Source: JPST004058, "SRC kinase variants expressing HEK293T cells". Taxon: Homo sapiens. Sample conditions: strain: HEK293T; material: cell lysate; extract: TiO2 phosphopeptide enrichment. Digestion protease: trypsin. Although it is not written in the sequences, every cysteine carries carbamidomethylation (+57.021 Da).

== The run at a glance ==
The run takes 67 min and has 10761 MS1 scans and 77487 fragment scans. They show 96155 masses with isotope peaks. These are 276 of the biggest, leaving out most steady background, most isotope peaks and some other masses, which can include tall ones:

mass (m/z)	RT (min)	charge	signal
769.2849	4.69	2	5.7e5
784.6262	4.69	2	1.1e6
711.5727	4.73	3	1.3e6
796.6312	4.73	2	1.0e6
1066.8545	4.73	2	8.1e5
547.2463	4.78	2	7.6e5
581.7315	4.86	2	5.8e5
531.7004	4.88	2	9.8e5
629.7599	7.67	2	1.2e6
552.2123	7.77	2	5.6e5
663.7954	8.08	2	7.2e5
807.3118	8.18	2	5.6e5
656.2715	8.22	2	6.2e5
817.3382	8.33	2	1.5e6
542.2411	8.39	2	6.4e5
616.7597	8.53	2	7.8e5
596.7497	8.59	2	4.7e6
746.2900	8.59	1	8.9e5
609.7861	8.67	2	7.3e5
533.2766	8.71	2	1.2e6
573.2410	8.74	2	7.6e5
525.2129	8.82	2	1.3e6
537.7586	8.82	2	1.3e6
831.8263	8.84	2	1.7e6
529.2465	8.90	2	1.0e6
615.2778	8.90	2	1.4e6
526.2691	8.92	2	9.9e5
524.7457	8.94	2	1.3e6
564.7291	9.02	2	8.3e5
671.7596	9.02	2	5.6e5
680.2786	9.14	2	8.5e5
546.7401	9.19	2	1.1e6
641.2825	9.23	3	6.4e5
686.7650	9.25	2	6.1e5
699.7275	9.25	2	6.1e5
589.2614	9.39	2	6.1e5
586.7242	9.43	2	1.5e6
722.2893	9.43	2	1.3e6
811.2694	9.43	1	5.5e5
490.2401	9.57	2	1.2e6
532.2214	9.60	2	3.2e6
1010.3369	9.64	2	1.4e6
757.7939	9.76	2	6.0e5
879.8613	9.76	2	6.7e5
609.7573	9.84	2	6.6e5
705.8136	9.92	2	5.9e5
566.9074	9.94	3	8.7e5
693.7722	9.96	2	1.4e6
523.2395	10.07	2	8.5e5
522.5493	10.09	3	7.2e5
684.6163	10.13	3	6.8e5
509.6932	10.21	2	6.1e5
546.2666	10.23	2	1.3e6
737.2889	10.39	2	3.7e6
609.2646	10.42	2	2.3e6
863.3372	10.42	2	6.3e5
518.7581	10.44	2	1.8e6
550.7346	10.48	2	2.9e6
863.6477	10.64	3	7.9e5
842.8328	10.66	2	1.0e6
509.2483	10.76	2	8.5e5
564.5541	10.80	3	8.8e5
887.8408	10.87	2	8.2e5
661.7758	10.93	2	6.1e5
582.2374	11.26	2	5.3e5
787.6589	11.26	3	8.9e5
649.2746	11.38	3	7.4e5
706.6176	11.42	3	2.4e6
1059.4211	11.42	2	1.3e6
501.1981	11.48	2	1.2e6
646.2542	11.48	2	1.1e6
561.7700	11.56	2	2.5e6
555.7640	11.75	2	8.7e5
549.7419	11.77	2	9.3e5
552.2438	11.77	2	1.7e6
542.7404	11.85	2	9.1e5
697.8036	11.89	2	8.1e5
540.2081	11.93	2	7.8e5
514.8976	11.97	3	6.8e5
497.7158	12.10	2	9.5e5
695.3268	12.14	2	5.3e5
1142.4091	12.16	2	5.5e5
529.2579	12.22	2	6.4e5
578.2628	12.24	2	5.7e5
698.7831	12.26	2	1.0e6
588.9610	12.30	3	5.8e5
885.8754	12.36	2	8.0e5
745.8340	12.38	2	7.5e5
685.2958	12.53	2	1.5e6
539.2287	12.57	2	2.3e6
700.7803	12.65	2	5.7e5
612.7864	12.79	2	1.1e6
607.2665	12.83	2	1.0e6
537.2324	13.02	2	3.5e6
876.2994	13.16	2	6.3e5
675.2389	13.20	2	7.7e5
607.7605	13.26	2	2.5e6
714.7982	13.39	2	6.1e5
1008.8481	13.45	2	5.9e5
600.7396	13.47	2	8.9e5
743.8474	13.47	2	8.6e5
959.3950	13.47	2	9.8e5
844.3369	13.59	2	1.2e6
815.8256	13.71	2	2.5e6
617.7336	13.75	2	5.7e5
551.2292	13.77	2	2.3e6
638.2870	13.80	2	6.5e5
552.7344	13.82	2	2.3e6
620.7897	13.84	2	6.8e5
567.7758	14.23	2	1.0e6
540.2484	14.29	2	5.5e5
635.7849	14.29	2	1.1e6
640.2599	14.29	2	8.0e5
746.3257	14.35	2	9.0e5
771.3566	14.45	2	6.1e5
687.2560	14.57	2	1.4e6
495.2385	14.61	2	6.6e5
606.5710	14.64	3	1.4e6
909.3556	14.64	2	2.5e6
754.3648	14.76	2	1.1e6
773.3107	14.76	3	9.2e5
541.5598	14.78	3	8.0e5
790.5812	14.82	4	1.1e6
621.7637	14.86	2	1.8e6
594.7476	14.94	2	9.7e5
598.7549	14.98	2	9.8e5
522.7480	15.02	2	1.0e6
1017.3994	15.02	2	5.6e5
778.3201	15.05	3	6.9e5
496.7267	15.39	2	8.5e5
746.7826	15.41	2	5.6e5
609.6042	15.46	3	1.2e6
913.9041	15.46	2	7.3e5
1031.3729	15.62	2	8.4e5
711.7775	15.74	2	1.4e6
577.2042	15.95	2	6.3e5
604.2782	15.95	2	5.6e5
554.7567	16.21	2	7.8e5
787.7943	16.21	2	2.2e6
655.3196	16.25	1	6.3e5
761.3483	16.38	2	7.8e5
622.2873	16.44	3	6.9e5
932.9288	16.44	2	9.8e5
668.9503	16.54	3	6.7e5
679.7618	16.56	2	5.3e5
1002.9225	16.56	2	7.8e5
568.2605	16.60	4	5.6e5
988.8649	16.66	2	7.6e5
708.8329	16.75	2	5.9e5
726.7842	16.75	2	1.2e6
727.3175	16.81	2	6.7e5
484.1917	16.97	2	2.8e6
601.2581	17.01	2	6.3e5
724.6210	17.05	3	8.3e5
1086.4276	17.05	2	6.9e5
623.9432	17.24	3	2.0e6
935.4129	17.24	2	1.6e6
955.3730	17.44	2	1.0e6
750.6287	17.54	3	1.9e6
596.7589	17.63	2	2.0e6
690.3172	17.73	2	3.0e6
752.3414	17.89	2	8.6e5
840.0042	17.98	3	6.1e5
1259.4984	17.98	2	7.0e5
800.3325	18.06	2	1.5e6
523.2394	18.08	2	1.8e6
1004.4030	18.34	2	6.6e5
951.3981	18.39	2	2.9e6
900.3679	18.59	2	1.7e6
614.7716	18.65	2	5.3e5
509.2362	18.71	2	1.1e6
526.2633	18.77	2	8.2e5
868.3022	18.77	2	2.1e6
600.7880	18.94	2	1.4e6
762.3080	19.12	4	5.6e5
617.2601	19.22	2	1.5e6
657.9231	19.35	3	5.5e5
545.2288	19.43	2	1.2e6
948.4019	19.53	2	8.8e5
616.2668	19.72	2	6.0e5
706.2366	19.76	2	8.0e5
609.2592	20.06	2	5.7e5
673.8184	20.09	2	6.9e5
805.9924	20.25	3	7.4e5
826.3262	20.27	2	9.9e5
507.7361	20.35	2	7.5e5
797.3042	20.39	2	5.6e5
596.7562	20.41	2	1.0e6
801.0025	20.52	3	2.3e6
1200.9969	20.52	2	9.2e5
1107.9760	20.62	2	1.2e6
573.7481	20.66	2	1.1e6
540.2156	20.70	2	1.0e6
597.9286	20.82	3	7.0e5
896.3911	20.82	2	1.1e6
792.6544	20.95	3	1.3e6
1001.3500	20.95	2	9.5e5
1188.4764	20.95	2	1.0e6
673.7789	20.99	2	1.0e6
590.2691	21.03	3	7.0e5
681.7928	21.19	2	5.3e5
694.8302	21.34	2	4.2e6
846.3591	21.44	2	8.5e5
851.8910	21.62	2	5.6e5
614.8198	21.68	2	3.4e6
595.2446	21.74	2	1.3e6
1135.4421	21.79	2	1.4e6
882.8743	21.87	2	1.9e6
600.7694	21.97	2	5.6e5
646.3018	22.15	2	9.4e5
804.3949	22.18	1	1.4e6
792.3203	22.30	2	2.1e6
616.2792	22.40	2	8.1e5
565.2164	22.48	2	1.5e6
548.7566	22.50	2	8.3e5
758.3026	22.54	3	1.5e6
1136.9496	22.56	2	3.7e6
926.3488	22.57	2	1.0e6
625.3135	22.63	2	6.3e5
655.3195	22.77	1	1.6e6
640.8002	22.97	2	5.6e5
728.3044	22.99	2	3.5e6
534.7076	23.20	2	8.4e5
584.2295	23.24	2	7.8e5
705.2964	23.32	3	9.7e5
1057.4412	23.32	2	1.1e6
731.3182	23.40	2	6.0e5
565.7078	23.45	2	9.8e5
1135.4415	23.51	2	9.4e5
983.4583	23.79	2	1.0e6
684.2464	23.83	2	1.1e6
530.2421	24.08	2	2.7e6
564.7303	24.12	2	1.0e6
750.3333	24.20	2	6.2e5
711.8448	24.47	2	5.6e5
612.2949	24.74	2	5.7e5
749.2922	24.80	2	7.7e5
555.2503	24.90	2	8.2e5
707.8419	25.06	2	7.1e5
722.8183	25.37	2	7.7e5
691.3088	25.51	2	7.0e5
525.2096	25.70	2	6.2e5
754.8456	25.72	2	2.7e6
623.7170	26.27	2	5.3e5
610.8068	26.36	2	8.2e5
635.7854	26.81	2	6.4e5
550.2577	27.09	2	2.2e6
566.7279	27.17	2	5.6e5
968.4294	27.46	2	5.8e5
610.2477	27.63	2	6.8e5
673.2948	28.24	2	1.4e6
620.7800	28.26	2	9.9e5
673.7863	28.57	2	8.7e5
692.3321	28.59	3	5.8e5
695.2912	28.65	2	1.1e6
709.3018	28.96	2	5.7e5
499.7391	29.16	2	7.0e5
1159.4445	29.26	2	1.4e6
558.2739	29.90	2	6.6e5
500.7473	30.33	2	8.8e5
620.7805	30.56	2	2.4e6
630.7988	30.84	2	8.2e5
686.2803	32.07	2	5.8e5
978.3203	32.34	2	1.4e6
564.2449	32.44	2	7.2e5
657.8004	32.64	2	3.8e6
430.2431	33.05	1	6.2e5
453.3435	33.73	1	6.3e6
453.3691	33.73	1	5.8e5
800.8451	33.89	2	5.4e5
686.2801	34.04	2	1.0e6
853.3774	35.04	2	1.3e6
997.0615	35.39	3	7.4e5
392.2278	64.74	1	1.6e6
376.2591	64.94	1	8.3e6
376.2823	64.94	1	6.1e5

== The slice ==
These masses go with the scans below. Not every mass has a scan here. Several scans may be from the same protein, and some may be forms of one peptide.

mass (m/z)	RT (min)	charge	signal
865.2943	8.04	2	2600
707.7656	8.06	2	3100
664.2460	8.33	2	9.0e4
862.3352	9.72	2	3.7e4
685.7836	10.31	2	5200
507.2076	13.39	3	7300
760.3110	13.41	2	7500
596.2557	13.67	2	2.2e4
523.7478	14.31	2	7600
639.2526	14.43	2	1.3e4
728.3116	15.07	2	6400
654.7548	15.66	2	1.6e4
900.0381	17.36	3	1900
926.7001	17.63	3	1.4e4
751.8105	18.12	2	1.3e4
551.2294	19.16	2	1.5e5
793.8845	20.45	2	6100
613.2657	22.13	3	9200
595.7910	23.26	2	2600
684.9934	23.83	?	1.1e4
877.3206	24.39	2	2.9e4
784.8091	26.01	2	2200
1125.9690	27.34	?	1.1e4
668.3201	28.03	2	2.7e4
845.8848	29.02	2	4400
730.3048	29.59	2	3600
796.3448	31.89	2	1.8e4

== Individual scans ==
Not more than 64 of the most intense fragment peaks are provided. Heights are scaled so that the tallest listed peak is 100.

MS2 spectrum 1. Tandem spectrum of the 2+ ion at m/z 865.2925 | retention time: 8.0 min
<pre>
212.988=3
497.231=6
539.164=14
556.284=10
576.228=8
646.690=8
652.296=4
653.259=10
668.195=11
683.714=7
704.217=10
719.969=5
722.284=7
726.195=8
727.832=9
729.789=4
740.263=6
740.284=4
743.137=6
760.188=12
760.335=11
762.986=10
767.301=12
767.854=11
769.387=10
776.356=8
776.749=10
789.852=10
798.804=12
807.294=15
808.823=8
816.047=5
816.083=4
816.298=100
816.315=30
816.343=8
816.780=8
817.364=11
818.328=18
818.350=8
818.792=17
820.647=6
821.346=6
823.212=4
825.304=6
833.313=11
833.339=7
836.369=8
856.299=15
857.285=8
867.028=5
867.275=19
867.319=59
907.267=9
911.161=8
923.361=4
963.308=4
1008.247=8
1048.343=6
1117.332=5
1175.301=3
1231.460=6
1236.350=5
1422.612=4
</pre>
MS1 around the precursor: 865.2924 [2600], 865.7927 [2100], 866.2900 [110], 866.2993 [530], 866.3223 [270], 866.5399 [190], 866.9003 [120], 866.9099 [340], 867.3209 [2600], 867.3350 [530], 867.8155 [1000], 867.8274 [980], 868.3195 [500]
Assigned peaks: 652.30 (y6-H3PO4), 539.16 (b9-H2O++), 1231.46 (b11-H3PO4), 816.30 (parent-H3PO4++), 856.30 (parent-H2O++)
Candidate: RSHDSDDS(ph)DYASS(ph)K
Reliability: 0.15
Not ruled out: RSHDS(ph)DDSDYASS(ph)K, 0.15; RS(ph)HDSDDSDYASS(ph)K, 0.05; RSHDS(ph)DDS(ph)DYASSK, 0.05
Too few site-determining ions to place the modification firmly.
Protein: G patch domain-containing protein 8 (GPATCH8, Q9UKJ3), if the peptide is right

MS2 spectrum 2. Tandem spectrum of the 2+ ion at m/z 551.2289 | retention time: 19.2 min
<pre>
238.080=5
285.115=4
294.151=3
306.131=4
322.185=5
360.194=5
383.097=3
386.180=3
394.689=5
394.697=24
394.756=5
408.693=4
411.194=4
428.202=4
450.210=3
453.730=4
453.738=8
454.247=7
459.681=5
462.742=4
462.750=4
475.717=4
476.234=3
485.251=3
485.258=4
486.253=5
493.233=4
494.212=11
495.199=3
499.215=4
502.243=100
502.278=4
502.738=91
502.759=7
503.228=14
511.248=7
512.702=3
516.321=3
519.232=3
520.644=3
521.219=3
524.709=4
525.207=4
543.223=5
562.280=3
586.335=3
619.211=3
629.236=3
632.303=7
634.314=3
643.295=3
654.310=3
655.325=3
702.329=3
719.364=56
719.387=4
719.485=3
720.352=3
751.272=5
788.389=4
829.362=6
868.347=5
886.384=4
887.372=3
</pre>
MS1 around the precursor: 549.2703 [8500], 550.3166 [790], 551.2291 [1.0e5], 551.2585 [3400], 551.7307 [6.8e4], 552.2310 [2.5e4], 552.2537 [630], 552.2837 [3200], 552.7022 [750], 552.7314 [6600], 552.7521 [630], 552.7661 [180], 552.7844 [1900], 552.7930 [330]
Assigned peaks: 322.19 (y2), 485.25 (y3), 719.36 (y5), 383.10 (b3), 702.33 (y5-NH3), 788.39 (y6-H3PO4), 868.35 (y6-H2O), 394.70 (y6-H3PO4++), 285.12 (b3-H3PO4), 519.23 (b5-H3PO4), 829.36 (b7-H3PO4), 502.24 (parent-H3PO4++)
Candidate: SQS(ph)PHYFR
Reliability: 0.99
Protein: G patch domain-containing protein 8 (GPATCH8, Q9UKJ3)

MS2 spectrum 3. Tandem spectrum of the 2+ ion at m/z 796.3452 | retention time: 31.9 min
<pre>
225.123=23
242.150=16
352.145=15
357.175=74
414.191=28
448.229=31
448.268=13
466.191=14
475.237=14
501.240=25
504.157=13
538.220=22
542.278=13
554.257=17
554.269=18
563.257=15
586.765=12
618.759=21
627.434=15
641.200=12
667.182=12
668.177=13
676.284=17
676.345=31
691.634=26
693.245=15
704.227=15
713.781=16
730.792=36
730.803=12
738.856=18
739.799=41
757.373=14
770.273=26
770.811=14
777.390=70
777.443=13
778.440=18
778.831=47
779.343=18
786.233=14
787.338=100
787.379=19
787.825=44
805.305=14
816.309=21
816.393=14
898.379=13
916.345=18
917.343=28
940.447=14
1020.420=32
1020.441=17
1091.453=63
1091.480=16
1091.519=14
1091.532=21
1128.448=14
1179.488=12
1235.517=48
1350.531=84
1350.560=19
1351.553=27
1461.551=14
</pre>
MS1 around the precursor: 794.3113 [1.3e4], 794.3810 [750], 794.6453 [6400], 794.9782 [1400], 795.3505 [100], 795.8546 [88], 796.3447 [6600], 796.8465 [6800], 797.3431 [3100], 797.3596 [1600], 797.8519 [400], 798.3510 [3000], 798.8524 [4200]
Assigned peaks: 448.23 (y3), 563.26 (y4), 676.35 (y5), 777.39 (y6), 1020.42 (y7), 1091.45 (y8), 1235.52 (y10), 1350.53 (y11), 739.80 (y12++), 242.15 (b2), 357.18 (b3), 916.35 (b8), 1461.55 (y12-NH3), 730.79 (y12-H2O++), 225.12 (b2-NH3), 554.26 (b6-H2O), 787.34 (parent-H2O++), 787.83 (parent-NH3++)
Candidate: LQDGSAY(ph)TIDWSR
Reliability: 0.99
Protein: Leukocyte receptor cluster member 8 (LENG8, Q96PV6)

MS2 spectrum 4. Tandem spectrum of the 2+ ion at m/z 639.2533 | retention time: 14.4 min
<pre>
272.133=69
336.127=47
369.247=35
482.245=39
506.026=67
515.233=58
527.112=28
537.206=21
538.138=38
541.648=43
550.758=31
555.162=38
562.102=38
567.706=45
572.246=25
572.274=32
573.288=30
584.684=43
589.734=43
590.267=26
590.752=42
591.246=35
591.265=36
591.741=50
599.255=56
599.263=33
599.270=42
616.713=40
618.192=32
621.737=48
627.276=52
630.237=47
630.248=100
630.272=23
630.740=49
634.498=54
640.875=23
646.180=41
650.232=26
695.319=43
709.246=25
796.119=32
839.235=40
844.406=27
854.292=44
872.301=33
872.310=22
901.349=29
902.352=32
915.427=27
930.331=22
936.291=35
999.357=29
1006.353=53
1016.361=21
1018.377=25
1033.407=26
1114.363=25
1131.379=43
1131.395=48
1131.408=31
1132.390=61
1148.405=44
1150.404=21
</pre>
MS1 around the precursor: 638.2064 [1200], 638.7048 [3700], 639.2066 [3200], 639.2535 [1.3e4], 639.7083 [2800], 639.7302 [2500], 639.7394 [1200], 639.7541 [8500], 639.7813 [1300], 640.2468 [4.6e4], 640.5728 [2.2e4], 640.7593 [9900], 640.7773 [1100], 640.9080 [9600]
Assigned peaks: 1006.35 (y9), 272.13 (b2), 515.23 (b4), 872.31 (b7), 1016.36 (b9), 1131.40 (b10), 854.29 (b7-H2O), 1114.36 (b10-NH3), 590.27 (parent-H3PO4++), 630.25 (parent-H2O++), 630.74 (parent-NH3++), 1132.39 (b10 isotope)
Candidate: RDGWGGY(ph)GSDK
Reliability: 0.99
Protein: Scaffold attachment factor B1 (SAFB, Q15424) (or a close relative)

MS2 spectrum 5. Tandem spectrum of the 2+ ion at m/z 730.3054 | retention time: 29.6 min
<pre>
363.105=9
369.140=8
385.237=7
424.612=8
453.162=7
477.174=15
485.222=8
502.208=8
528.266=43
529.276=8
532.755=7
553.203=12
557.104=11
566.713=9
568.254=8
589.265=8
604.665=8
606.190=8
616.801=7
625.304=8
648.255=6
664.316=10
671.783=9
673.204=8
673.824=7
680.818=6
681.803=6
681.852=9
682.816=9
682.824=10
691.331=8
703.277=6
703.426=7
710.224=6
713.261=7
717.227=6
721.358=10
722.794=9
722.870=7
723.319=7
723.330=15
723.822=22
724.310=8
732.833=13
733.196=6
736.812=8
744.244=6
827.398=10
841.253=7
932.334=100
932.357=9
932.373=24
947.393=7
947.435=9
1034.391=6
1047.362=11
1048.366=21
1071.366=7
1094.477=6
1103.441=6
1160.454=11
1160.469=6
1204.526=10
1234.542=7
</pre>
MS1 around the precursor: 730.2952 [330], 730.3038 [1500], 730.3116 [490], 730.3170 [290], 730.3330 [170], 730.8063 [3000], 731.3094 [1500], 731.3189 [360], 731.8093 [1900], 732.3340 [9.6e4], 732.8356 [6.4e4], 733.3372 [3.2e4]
Assigned peaks: 477.17 (y3), 932.33 (y7), 1047.36 (y8), 1160.45 (y9), 528.27 (b5)
Candidate: ALDLDPENDSY(ph)K
Reliability: 0.85
Protein: Small glutamine-rich tetratricopeptide repeat-containing protein beta (SGTB, Q96EQ0)

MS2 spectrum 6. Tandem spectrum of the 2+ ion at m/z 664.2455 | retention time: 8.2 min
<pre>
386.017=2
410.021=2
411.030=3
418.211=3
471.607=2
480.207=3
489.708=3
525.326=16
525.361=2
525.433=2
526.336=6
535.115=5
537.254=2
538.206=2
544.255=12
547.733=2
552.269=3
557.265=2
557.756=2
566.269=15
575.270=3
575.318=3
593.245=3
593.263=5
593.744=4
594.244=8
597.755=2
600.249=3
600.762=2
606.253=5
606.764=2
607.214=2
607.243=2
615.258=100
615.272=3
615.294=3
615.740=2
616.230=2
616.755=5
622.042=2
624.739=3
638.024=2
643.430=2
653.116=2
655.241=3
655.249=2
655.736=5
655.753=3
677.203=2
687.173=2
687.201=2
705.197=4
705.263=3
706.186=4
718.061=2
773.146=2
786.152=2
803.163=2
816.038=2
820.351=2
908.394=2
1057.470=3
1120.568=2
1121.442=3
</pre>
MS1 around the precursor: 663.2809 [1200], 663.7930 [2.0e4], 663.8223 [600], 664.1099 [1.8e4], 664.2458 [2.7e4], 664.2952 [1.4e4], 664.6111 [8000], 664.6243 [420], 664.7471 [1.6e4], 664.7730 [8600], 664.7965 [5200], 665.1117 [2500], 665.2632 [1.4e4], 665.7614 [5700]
Assigned peaks: 525.33 (y4), 908.39 (y7), 538.21 (y8++), 535.12 (b4), 803.16 (b6), 705.20 (b6-H3PO4), 615.26 (parent-H3PO4++), 655.24 (parent-H2O++), 655.74 (parent-NH3++)
Candidate: HDS(ph)DTS(ph)PPRR
Reliability: 0.85
Protein: BUD13 homolog (BUD13, Q9BRD0)

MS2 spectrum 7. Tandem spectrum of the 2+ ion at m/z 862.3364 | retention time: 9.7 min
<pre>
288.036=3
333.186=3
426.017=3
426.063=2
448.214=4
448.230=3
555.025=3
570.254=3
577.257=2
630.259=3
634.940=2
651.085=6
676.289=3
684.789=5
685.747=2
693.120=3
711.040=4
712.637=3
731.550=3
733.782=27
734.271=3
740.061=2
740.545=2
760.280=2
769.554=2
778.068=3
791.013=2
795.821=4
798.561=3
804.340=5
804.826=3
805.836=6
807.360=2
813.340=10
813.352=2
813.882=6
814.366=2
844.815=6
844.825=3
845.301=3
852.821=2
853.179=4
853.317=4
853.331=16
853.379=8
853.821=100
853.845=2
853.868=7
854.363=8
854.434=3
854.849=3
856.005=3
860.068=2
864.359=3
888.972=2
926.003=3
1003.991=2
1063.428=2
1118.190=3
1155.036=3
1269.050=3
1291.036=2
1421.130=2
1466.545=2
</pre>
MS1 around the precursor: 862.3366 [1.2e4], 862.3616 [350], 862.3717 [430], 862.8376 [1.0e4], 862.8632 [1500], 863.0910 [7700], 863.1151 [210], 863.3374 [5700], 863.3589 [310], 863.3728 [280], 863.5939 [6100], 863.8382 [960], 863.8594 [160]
Assigned peaks: 333.19 (y3), 448.21 (y4), 577.26 (y5), 807.36 (y7), 1466.55 (y14), 733.78 (y14++), 684.79 (y14-H3PO4++), 813.34 (parent-H3PO4++), 853.33 (parent-H2O++), 853.82 (parent-NH3++)
Candidate: QEPGGS(ph)HGSETEDTGR
Reliability: 0.50
Not ruled out: QEPGGSHGS(ph)ETEDTGR, 0.35
Too few site-determining ions to place the modification firmly.
Protein: G patch domain-containing protein 8 (GPATCH8, Q9UKJ3)

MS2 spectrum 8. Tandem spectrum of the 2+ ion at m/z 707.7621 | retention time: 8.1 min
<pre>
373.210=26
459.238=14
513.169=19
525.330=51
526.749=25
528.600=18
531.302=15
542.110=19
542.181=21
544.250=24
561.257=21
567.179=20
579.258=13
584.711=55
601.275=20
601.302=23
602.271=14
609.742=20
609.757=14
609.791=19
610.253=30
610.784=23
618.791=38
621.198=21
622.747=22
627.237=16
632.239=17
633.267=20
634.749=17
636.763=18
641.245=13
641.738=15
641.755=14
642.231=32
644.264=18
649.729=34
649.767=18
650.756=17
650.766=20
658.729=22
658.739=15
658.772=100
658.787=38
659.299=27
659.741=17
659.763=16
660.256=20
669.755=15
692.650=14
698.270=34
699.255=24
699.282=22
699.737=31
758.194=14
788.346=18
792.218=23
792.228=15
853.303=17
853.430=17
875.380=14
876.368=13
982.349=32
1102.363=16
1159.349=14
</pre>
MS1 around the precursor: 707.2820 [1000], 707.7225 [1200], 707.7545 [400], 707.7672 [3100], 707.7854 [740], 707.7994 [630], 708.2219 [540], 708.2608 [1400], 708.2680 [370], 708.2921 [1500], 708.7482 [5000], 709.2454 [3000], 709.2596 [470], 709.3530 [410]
Assigned peaks: 525.33 (y4), 542.18 (b5), 792.22 (b7-H3PO4), 658.77 (parent-H3PO4++), 699.26 (parent-NH3++)
Candidate: HDSSDT(ph)S(ph)PPRR
Reliability: 0.25
Not ruled out: HDSS(ph)DTS(ph)PPRR, 0.15; HDS(ph)SDTS(ph)PPRR, 0.15
Too few site-determining ions to place the modification firmly.
Protein: BUD13 homolog (BUD13, Q9BRD0), if the peptide is right

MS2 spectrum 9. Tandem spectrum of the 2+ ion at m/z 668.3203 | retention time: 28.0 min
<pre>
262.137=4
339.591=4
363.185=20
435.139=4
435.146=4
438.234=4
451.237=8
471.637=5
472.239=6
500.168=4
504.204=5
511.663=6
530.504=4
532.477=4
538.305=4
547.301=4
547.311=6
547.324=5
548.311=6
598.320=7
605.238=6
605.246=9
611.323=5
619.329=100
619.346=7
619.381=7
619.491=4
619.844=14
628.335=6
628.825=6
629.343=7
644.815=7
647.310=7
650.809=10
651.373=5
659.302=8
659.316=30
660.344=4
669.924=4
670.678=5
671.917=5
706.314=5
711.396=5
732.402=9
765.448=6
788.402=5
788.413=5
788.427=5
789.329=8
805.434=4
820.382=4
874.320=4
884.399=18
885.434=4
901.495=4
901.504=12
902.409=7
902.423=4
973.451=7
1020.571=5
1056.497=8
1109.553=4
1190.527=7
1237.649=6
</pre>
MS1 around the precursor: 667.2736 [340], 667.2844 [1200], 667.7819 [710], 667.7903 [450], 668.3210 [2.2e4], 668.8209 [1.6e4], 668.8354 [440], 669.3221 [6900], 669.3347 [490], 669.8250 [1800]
Assigned peaks: 262.14 (y2), 363.19 (y3), 547.31 (y5), 788.41 (y8), 901.50 (y9), 435.14 (b3), 605.25 (b5), 789.33 (b7), 902.41 (b8), 973.45 (b9), 884.40 (b8-H2O), 438.23 (b9-H3PO4++), 1056.50 (b10-H2O), 619.33 (parent-H3PO4++), 659.32 (parent-H2O++)
Candidate: (pyro)-QRS(ph)LGPSLATDK
Reliability: 0.99
Protein: Thioredoxin-related transmembrane protein 1 (TMX1, Q9H3N1)

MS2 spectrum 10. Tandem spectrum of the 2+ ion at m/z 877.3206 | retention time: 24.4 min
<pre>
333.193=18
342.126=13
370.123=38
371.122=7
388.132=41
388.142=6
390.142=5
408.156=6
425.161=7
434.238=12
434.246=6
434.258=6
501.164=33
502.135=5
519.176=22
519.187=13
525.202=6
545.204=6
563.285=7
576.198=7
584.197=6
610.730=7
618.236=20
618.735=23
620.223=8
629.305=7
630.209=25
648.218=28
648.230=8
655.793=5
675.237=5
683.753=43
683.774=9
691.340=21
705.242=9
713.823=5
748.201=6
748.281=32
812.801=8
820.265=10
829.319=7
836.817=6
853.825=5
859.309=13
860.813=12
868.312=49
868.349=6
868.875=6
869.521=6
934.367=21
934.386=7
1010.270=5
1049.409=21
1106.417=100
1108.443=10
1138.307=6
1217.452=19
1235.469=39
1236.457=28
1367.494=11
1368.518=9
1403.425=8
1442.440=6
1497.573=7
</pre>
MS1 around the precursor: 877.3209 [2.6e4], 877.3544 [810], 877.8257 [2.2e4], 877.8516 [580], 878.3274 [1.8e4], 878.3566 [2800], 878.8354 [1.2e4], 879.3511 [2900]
Assigned peaks: 333.19 (y2), 434.24 (y3), 563.29 (y4), 691.34 (y5), 934.37 (y6), 1049.41 (y7), 525.20 (y7++), 1106.42 (y8), 1235.47 (y9), 618.24 (y9++), 683.75 (y10++), 748.28 (y11++), 812.80 (y12++), 388.13 (b3), 519.18 (b4), 648.22 (b5), 705.24 (b6), 820.27 (b7), 545.20 (y8-NH3++), 1217.45 (y9-H2O), 675.24 (y10-NH3++), 370.12 (b3-H2O), 501.16 (b4-H2O), 630.21 (b5-H2O), 1403.43 (b11-H2O), 620.22 (a5), 868.31 (parent-H2O++), 618.74 (y9++ isotope)
Candidate: EEEMEGDY(ph)QETWK
Reliability: 0.99
Protein: Elongin-A (ELOA, Q14241)

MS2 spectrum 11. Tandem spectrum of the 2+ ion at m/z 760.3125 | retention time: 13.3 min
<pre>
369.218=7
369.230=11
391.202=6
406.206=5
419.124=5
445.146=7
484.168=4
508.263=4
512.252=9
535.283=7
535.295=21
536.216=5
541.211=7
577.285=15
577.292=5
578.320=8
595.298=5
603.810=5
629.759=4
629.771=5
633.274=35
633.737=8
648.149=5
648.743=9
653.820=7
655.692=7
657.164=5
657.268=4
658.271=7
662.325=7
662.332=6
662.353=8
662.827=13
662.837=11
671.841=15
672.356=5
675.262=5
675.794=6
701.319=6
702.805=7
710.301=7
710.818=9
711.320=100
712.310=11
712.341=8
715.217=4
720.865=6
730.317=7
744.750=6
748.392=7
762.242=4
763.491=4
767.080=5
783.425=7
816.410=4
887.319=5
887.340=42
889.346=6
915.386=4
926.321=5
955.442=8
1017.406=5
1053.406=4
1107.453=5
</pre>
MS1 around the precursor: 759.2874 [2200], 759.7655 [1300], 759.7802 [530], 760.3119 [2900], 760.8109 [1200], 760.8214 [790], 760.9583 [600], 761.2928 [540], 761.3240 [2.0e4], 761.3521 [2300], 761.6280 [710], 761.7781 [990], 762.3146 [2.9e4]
Assigned peaks: 369.23 (y3), 536.22 (y4), 633.27 (y5), 508.26 (b4), 675.26 (b5), 887.34 (b7), 535.30 (y5-H3PO4), 577.29 (b5-H3PO4), 1053.41 (b9-H3PO4), 711.32 (parent-H3PO4++)
Candidate: VRHDS(ph)PDPS(ph)PPR
Reliability: 0.90
Protein: BUD13 homolog (BUD13, Q9BRD0)

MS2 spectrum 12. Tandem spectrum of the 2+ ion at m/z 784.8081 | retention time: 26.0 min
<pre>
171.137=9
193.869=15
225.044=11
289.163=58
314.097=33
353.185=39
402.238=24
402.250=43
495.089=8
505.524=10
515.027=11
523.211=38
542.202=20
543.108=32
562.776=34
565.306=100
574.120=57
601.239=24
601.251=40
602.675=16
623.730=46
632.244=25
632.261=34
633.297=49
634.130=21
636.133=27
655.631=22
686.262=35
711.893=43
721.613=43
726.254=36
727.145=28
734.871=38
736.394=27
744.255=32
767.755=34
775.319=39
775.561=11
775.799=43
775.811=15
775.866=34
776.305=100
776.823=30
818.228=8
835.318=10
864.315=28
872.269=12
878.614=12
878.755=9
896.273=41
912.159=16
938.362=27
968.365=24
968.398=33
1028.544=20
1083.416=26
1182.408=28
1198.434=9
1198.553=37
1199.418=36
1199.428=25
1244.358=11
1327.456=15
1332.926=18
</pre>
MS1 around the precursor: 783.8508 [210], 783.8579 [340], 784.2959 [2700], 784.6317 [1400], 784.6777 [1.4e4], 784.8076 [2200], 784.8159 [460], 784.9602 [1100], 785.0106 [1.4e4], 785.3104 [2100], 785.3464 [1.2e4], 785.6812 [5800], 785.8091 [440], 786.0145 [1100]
Assigned peaks: 289.16 (y2), 402.25 (y3), 565.31 (y4), 968.37 (y6), 1083.42 (y7), 542.20 (y7++), 1198.43 (y8), 1327.46 (y9), 601.25 (b5), 353.19 (b3-H2O), 744.26 (b6-NH3), 775.80 (parent-H2O++), 776.31 (parent-NH3++)
Candidate: QLEDDCY(ph)YINR
Reliability: 0.90
Not ruled out: QLEDDCYY(ph)INR, 0.05
Too few site-determining ions to place the modification firmly.
Protein: MSL complex subunit 3 (MSL3, Q8N5Y2) (or a close relative)

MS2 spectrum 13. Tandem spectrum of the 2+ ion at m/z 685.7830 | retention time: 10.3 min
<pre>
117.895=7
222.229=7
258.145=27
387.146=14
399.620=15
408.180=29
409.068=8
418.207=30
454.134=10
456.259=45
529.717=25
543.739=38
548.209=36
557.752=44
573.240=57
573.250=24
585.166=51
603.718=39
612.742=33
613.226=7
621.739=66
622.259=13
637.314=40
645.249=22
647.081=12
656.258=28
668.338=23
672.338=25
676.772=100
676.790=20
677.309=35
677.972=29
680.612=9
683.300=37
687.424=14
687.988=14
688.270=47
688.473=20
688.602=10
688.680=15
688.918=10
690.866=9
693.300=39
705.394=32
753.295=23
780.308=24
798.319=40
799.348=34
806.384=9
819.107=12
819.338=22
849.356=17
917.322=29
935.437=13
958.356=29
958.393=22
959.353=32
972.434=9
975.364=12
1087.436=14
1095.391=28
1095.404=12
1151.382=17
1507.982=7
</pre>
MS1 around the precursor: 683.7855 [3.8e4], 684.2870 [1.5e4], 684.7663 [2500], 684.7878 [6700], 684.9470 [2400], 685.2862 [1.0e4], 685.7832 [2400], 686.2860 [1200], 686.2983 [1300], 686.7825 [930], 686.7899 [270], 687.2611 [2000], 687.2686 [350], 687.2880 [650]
Assigned peaks: 573.24 (y4), 688.27 (y5), 683.30 (b5), 798.32 (b6), 958.36 (b7), 1095.40 (b8), 548.21 (b8++), 258.15 (y2-H2O), 780.31 (b6-H2O), 603.72 (b9-H2O++), 676.77 (parent-H2O++), 959.35 (b7 isotope)
Candidate: Y(ph)RPSVDCHEK
Reliability: 0.45
Protein: Zinc finger protein 217 (ZNF217, O75362), if the peptide is right

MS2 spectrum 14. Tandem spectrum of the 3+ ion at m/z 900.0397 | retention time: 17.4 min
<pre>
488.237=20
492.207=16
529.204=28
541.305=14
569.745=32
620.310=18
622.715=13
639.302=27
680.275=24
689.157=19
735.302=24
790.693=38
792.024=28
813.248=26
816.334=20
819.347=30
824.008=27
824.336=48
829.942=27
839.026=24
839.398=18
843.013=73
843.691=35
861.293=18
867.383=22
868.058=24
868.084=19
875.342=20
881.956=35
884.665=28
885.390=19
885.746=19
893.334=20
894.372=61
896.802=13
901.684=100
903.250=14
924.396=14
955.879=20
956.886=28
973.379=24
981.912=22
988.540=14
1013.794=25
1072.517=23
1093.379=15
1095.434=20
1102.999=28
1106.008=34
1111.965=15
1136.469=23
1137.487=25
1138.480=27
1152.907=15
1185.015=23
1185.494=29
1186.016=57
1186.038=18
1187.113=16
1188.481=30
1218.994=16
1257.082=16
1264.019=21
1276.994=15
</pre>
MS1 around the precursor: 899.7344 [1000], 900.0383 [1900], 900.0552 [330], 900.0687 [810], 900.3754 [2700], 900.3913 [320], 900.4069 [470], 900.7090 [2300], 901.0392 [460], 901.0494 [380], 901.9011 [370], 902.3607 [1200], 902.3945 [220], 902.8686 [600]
Assigned peaks: 488.24 (y4), 735.30 (y6), 973.38 (y18++), 1218.99 (b24++), 924.40 (y18-H3PO4++), 1137.49 (y22-H3PO4++), 1186.02 (y23-H3PO4++), 867.38 (parent-H3PO4+++), 894.37 (parent-NH3+++)
Candidate: ATGPPSQNSNIGTGRGS(ph)EGDCSPEDK
Reliability: 0.60
Not ruled out: ATGPPSQNSNIGTGRGSEGDCS(ph)PEDK, 0.10; ATGPPSQNS(ph)NIGTGRGSEGDCSPEDK, 0.10; ATGPPSQNSNIGT(ph)GRGSEGDCSPEDK, 0.10
Too few site-determining ions to place the modification firmly.
Protein: G patch domain-containing protein 8 (GPATCH8, Q9UKJ3)

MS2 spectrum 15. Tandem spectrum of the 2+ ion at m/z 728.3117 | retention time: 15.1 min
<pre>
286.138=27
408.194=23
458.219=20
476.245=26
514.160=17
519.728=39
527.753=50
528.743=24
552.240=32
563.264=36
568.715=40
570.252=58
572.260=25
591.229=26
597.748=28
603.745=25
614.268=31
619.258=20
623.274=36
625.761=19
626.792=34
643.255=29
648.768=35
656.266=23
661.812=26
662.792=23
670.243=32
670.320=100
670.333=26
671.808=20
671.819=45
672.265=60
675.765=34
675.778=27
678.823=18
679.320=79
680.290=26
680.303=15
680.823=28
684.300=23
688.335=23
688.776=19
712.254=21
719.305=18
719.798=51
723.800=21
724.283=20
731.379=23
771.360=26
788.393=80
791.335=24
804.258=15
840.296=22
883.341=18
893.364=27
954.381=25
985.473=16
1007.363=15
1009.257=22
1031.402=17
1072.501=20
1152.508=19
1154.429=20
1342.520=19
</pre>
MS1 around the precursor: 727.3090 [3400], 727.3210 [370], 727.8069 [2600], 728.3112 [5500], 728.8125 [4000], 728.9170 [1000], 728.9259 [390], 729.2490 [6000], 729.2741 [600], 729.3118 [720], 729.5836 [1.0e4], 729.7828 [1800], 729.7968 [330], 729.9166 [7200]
Assigned peaks: 731.38 (y6), 788.39 (y7), 643.26 (y11++), 1342.52 (y12), 286.14 (b3), 771.36 (y7-NH3), 985.47 (y9-H3PO4), 1072.50 (y10-H3PO4), 570.25 (b6-H3PO4), 679.32 (parent-H3PO4++), 719.31 (parent-H2O++), 719.80 (parent-NH3++)
Candidate: IGDSS(ph)QGDNNLQK
Reliability: 0.80
Not ruled out: IGDS(ph)SQGDNNLQK, 0.20
Too few site-determining ions to place the modification firmly.
Protein: Ubiquitin-protein ligase E3A (UBE3A, Q05086)

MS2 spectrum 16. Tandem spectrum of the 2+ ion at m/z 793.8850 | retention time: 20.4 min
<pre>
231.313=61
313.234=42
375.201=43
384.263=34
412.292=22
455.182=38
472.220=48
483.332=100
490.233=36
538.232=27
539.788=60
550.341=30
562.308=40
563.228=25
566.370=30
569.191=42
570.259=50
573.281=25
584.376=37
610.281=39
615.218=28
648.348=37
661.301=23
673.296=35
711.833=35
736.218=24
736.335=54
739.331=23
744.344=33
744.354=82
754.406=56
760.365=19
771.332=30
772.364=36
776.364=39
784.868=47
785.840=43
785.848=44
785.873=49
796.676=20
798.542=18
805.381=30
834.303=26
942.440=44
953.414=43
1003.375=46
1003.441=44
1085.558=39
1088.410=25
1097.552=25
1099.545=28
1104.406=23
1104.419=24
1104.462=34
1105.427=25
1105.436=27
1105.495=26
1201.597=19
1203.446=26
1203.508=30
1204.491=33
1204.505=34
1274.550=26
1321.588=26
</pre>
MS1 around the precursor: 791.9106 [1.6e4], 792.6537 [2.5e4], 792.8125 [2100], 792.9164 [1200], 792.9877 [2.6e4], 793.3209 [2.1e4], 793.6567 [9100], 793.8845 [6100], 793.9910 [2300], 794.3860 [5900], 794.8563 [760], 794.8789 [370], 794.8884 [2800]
Assigned peaks: 375.20 (y3), 490.23 (y4), 760.37 (y7), 1104.46 (y9), 1203.51 (y10), 1274.55 (y11), 673.30 (y12++), 384.26 (b4), 483.33 (b5), 584.38 (b6), 1097.55 (b10), 472.22 (y4-H2O), 566.37 (b6-H2O), 711.83 (b13-H2O++), 784.87 (parent-H2O++), 1204.51 (y10 isotope)
Candidate: KLAAVTY(ph)NGVDNNK
Reliability: 0.95
Protein: Septin-7 (SEPTIN7, Q16181)

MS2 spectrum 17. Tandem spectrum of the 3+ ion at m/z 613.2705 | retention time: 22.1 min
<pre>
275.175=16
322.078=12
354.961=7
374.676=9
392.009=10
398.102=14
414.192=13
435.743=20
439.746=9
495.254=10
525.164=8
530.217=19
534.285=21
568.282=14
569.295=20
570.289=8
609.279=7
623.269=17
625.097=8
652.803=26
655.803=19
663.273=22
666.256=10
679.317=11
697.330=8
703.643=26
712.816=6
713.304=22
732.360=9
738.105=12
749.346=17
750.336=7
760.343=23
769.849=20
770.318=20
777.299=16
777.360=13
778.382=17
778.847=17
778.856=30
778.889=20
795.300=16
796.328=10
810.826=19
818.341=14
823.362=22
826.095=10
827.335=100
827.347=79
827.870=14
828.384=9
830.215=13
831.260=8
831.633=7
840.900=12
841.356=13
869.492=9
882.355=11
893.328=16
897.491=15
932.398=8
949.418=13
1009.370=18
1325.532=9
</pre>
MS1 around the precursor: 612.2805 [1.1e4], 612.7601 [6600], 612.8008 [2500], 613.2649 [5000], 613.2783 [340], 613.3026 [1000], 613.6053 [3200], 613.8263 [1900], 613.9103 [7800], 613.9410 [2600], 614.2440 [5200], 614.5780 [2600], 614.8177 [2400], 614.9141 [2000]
Assigned peaks: 275.18 (y2), 666.26 (y5), 795.30 (y6), 1325.53 (y11), 663.27 (y11++), 712.82 (y12++), 770.32 (y13++), 827.34 (y15++), 414.19 (b5), 568.28 (y5-H3PO4), 697.33 (y6-H3PO4), 777.30 (y6-H2O), 818.34 (y15-H2O++), 495.25 (b6-H2O)
Candidate: ALGGDVSDQSLESHS(ph)QK
Reliability: 0.65
Not ruled out: ALGGDVSDQSLES(ph)HSQK, 0.25
Too few site-determining ions to place the modification firmly.
Protein: G patch domain-containing protein 8 (GPATCH8, Q9UKJ3)

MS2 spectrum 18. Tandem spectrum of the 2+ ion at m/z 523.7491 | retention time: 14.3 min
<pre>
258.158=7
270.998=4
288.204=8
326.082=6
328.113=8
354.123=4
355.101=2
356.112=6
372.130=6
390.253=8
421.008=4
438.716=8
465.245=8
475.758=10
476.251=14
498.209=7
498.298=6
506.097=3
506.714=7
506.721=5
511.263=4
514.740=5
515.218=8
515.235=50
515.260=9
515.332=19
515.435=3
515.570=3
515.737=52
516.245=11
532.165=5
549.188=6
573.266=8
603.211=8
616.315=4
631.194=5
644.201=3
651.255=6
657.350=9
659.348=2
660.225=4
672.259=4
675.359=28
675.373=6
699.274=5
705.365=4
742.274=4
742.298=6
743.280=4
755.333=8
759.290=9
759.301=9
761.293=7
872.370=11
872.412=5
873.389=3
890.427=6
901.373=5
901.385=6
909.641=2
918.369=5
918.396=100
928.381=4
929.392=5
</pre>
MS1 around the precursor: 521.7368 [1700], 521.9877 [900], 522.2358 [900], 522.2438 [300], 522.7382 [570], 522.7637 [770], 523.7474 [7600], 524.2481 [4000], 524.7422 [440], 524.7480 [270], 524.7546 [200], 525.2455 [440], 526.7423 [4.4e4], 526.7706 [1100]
Assigned peaks: 288.20 (y2), 515.33 (y4), 675.36 (y5), 918.40 (y6), 372.13 (b2), 532.17 (b3), 660.23 (b4), 759.29 (b5), 872.37 (b6), 498.30 (y4-NH3), 901.37 (y6-NH3), 354.12 (b2-H2O), 355.10 (b2-NH3), 742.27 (b5-NH3), 514.74 (parent-H2O++), 515.24 (parent-NH3++), 631.19 (internal Y(ph)CQV)
Candidate: KY(ph)CQVIR
Reliability: 0.99
Protein: Large ribosomal subunit protein uL3 (RPL3, P39023)

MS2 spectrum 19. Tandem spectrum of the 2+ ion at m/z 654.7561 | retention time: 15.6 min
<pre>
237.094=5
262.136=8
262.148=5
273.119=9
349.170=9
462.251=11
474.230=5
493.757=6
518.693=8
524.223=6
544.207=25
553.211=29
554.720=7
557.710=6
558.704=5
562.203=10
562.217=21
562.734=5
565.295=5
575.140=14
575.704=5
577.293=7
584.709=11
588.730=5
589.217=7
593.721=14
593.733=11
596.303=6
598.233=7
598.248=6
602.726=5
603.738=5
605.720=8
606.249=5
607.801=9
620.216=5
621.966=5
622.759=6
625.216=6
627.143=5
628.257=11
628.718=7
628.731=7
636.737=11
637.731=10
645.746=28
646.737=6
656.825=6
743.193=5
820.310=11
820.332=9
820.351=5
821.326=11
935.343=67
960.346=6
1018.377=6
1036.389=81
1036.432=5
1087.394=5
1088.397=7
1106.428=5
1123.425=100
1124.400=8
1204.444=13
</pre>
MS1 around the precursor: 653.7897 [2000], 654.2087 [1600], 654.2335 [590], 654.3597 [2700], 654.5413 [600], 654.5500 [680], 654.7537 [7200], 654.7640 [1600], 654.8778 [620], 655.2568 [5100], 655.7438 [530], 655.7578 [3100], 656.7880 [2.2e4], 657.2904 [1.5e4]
Assigned peaks: 262.14 (y2), 349.17 (y3), 462.25 (y4), 577.29 (y5), 820.31 (y6), 935.34 (y7), 1036.39 (y8), 518.69 (y8++), 1123.43 (y9), 562.22 (y9++), 273.12 (b3), 960.35 (b8), 1018.38 (y8-H2O), 553.21 (y9-H2O++), 588.73 (y10-H2O++), 589.22 (y10-NH3++), 645.75 (parent-H2O++), 575.14 (internal TDY(ph)D)
Candidate: NASTDY(ph)DLSDK
Reliability: 0.99
Protein: Large ribosomal subunit protein uL3 (RPL3, P39023)

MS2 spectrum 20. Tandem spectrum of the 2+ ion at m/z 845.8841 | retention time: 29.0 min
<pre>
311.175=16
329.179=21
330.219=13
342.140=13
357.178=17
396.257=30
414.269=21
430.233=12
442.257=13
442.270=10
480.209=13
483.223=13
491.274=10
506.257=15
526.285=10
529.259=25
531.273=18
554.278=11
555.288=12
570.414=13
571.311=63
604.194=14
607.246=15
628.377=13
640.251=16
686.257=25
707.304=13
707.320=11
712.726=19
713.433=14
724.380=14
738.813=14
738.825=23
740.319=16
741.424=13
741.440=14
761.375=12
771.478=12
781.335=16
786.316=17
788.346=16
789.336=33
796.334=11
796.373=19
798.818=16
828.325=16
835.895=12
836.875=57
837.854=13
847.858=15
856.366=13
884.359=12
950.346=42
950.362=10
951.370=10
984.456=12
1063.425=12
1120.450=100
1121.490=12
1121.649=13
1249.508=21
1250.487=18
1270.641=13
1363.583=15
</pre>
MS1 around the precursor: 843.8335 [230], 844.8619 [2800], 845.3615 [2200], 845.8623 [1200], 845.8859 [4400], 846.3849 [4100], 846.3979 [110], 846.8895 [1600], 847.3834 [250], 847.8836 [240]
Assigned peaks: 707.32 (y6), 950.35 (y7), 1063.43 (y8), 1120.45 (y9), 1249.51 (y10), 738.81 (y12++), 789.34 (y13++), 329.18 (b3), 442.27 (b4), 571.31 (b5), 741.42 (b7), 984.46 (b8), 311.18 (b3-H2O), 554.28 (b5-NH3), 724.38 (b7-NH3), 414.27 (a4), 836.88 (parent-H2O++), 357.18 (internal NLE)
Candidate: LTNLEGIY(ph)NSETEK
Reliability: 0.99
Protein: Unconventional myosin-Va (MYO5A, Q9Y4I1)

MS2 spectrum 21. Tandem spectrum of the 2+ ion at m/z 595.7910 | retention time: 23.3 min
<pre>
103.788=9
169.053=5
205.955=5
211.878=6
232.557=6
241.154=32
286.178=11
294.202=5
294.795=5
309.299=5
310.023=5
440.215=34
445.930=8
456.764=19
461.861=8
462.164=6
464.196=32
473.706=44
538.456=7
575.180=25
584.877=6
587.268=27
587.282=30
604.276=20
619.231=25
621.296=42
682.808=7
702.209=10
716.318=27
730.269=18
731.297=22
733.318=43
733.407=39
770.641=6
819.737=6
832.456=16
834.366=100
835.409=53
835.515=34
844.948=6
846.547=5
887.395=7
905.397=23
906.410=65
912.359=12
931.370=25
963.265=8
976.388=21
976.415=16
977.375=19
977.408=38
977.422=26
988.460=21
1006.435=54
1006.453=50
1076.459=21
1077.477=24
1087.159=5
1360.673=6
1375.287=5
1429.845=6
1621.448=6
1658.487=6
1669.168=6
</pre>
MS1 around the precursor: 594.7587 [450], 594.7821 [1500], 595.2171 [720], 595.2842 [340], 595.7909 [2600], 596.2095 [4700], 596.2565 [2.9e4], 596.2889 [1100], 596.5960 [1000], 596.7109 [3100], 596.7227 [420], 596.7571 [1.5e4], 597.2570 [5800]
Assigned peaks: 604.28 (y4), 733.32 (y5), 834.37 (y6), 905.40 (y7), 1006.45 (y8), 1077.48 (y9), 286.18 (b3), 931.37 (b8), 887.40 (y7-H2O), 587.28 (parent-NH3++)
Candidate: LATATETY(ph)IK
Reliability: 0.99
Protein: Unconventional myosin-Va (MYO5A, Q9Y4I1)

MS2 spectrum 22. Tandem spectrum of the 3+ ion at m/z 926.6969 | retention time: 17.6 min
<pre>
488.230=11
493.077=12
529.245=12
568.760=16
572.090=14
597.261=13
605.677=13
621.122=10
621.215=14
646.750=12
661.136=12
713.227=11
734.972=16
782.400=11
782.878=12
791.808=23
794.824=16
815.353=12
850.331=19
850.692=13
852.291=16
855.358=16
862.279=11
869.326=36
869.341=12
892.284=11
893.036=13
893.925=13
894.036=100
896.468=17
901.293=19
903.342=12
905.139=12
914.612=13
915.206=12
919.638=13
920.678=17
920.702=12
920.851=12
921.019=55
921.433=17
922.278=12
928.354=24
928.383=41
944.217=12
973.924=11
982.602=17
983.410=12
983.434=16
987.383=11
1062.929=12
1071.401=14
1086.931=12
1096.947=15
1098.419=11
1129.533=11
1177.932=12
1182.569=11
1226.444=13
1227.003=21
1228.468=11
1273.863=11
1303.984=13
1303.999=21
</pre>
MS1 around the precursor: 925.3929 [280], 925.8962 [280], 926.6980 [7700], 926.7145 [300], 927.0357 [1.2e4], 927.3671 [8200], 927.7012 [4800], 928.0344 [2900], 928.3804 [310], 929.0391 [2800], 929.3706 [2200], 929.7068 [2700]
Assigned peaks: 488.23 (y4), 1177.93 (y21++), 1226.44 (y22++), 850.33 (y23+++), 920.85 (y17-H3PO4++), 782.88 (b17-H3PO4++), 1096.95 (b22-H3PO4++), 894.04 (parent-H3PO4+++), 920.70 (parent-H2O+++), 921.02 (parent-NH3+++)
Candidate: ATGPPSQNSNIGTGRGS(ph)EGDCS(ph)PEDK
Reliability: 0.45
Protein: G patch domain-containing protein 8 (GPATCH8, Q9UKJ3), if the peptide is right

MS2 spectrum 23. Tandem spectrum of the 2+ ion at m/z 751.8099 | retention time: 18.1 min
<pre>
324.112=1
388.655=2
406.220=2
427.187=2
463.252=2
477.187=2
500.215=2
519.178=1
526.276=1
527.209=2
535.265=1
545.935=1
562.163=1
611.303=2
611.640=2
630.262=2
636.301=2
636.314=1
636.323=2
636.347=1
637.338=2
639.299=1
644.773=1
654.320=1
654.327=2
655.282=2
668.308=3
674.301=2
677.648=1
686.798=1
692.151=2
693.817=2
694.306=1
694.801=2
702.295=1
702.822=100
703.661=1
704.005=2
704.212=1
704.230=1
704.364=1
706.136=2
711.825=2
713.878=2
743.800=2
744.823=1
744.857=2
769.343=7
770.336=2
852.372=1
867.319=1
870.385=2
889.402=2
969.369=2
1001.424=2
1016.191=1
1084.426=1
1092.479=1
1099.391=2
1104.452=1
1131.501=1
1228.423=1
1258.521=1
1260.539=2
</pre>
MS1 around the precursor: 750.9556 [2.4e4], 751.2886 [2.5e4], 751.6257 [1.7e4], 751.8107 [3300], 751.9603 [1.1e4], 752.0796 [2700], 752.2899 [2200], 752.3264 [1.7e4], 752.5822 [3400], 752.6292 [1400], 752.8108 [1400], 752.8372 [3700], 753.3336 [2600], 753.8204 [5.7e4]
Assigned peaks: 535.27 (y4), 636.30 (y5), 668.31 (y10++), 324.11 (b2), 867.32 (b6), 1099.39 (b8), 1228.42 (b9), 654.32 (b5-H3PO4), 769.34 (b6-H3PO4), 870.39 (b7-H3PO4), 1001.42 (b8-H3PO4), 1258.52 (b10-H3PO4), 702.82 (parent-H3PO4++)
Candidate: S(ph)RWNQDTMEQK
Reliability: 0.99
Protein: Splicing factor 1 (SF1, Q15637)

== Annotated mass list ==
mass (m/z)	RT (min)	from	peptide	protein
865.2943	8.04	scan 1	RSHDSDDS(ph)DYASS(ph)K (only a guess)	GPATCH8, if the peptide is right
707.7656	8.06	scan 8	HDSSDT(ph)S(ph)PPRR (only a guess)	BUD13, if the peptide is right
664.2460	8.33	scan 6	HDS(ph)DTS(ph)PPRR	BUD13
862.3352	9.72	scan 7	QEPGGS(ph)HGSETEDTGR (site uncertain)	GPATCH8
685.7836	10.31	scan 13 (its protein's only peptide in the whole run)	Y(ph)RPSVDCHEK (only a guess)	ZNF217, if the peptide is right (rests on one peptide)
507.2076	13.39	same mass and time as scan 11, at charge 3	VRHDS(ph)PDPS(ph)PPR	BUD13
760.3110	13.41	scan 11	VRHDS(ph)PDPS(ph)PPR	BUD13
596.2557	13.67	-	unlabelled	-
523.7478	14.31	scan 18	KY(ph)CQVIR	RPL3
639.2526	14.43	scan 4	RDGWGGY(ph)GSDK	SAFB (or a close relative)
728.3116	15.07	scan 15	IGDSS(ph)QGDNNLQK (site uncertain)	UBE3A
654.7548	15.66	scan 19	NASTDY(ph)DLSDK	RPL3
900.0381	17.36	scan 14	ATGPPSQNSNIGTGRGS(ph)EGDCSPEDK (site uncertain)	GPATCH8
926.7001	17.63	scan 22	ATGPPSQNSNIGTGRGS(ph)EGDCS(ph)PEDK (only a guess)	GPATCH8, if the peptide is right
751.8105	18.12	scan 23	S(ph)RWNQDTMEQK	SF1
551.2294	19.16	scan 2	SQS(ph)PHYFR	GPATCH8
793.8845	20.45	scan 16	KLAAVTY(ph)NGVDNNK	SEPTIN7
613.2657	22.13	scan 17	ALGGDVSDQSLESHS(ph)QK (site uncertain)	GPATCH8
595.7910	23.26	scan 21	LATATETY(ph)IK	MYO5A
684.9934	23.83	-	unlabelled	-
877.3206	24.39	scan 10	EEEMEGDY(ph)QETWK	ELOA
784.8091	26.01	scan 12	QLEDDCY(ph)YINR (site uncertain)	MSL3 (or a close relative)
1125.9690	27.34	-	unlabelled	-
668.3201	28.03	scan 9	(pyro)-QRS(ph)LGPSLATDK	TMX1
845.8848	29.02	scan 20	LTNLEGIY(ph)NSETEK	MYO5A
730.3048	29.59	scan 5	ALDLDPENDSY(ph)K	SGTB
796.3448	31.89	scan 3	LQDGSAY(ph)TIDWSR	LENG8

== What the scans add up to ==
- Scans 2, 7, 14 and 17: 4 peptides of G patch domain-containing protein 8 (GPATCH8, Q9UKJ3). These scans cover residues 485-501, 645-660, 1033-1040 and 1060-1085 of its 1502 residues. Scans 1 and 22 may belong here too.
- Scans 6 and 11: 2 peptides of BUD13 homolog (BUD13, Q9BRD0). These scans cover residues 170-179 and 218-229 of its 619 residues. Scan 8 may belong here too.
- Scans 18 and 19: 2 peptides of Large ribosomal subunit protein uL3 (RPL3, P39023). These scans cover residues 155-161 and 302-312 of its 403 residues.
- Scans 20 and 21: 2 peptides of Unconventional myosin-Va (MYO5A, Q9Y4I1). These scans cover residues 380-389 and 950-963 of its 1855 residues.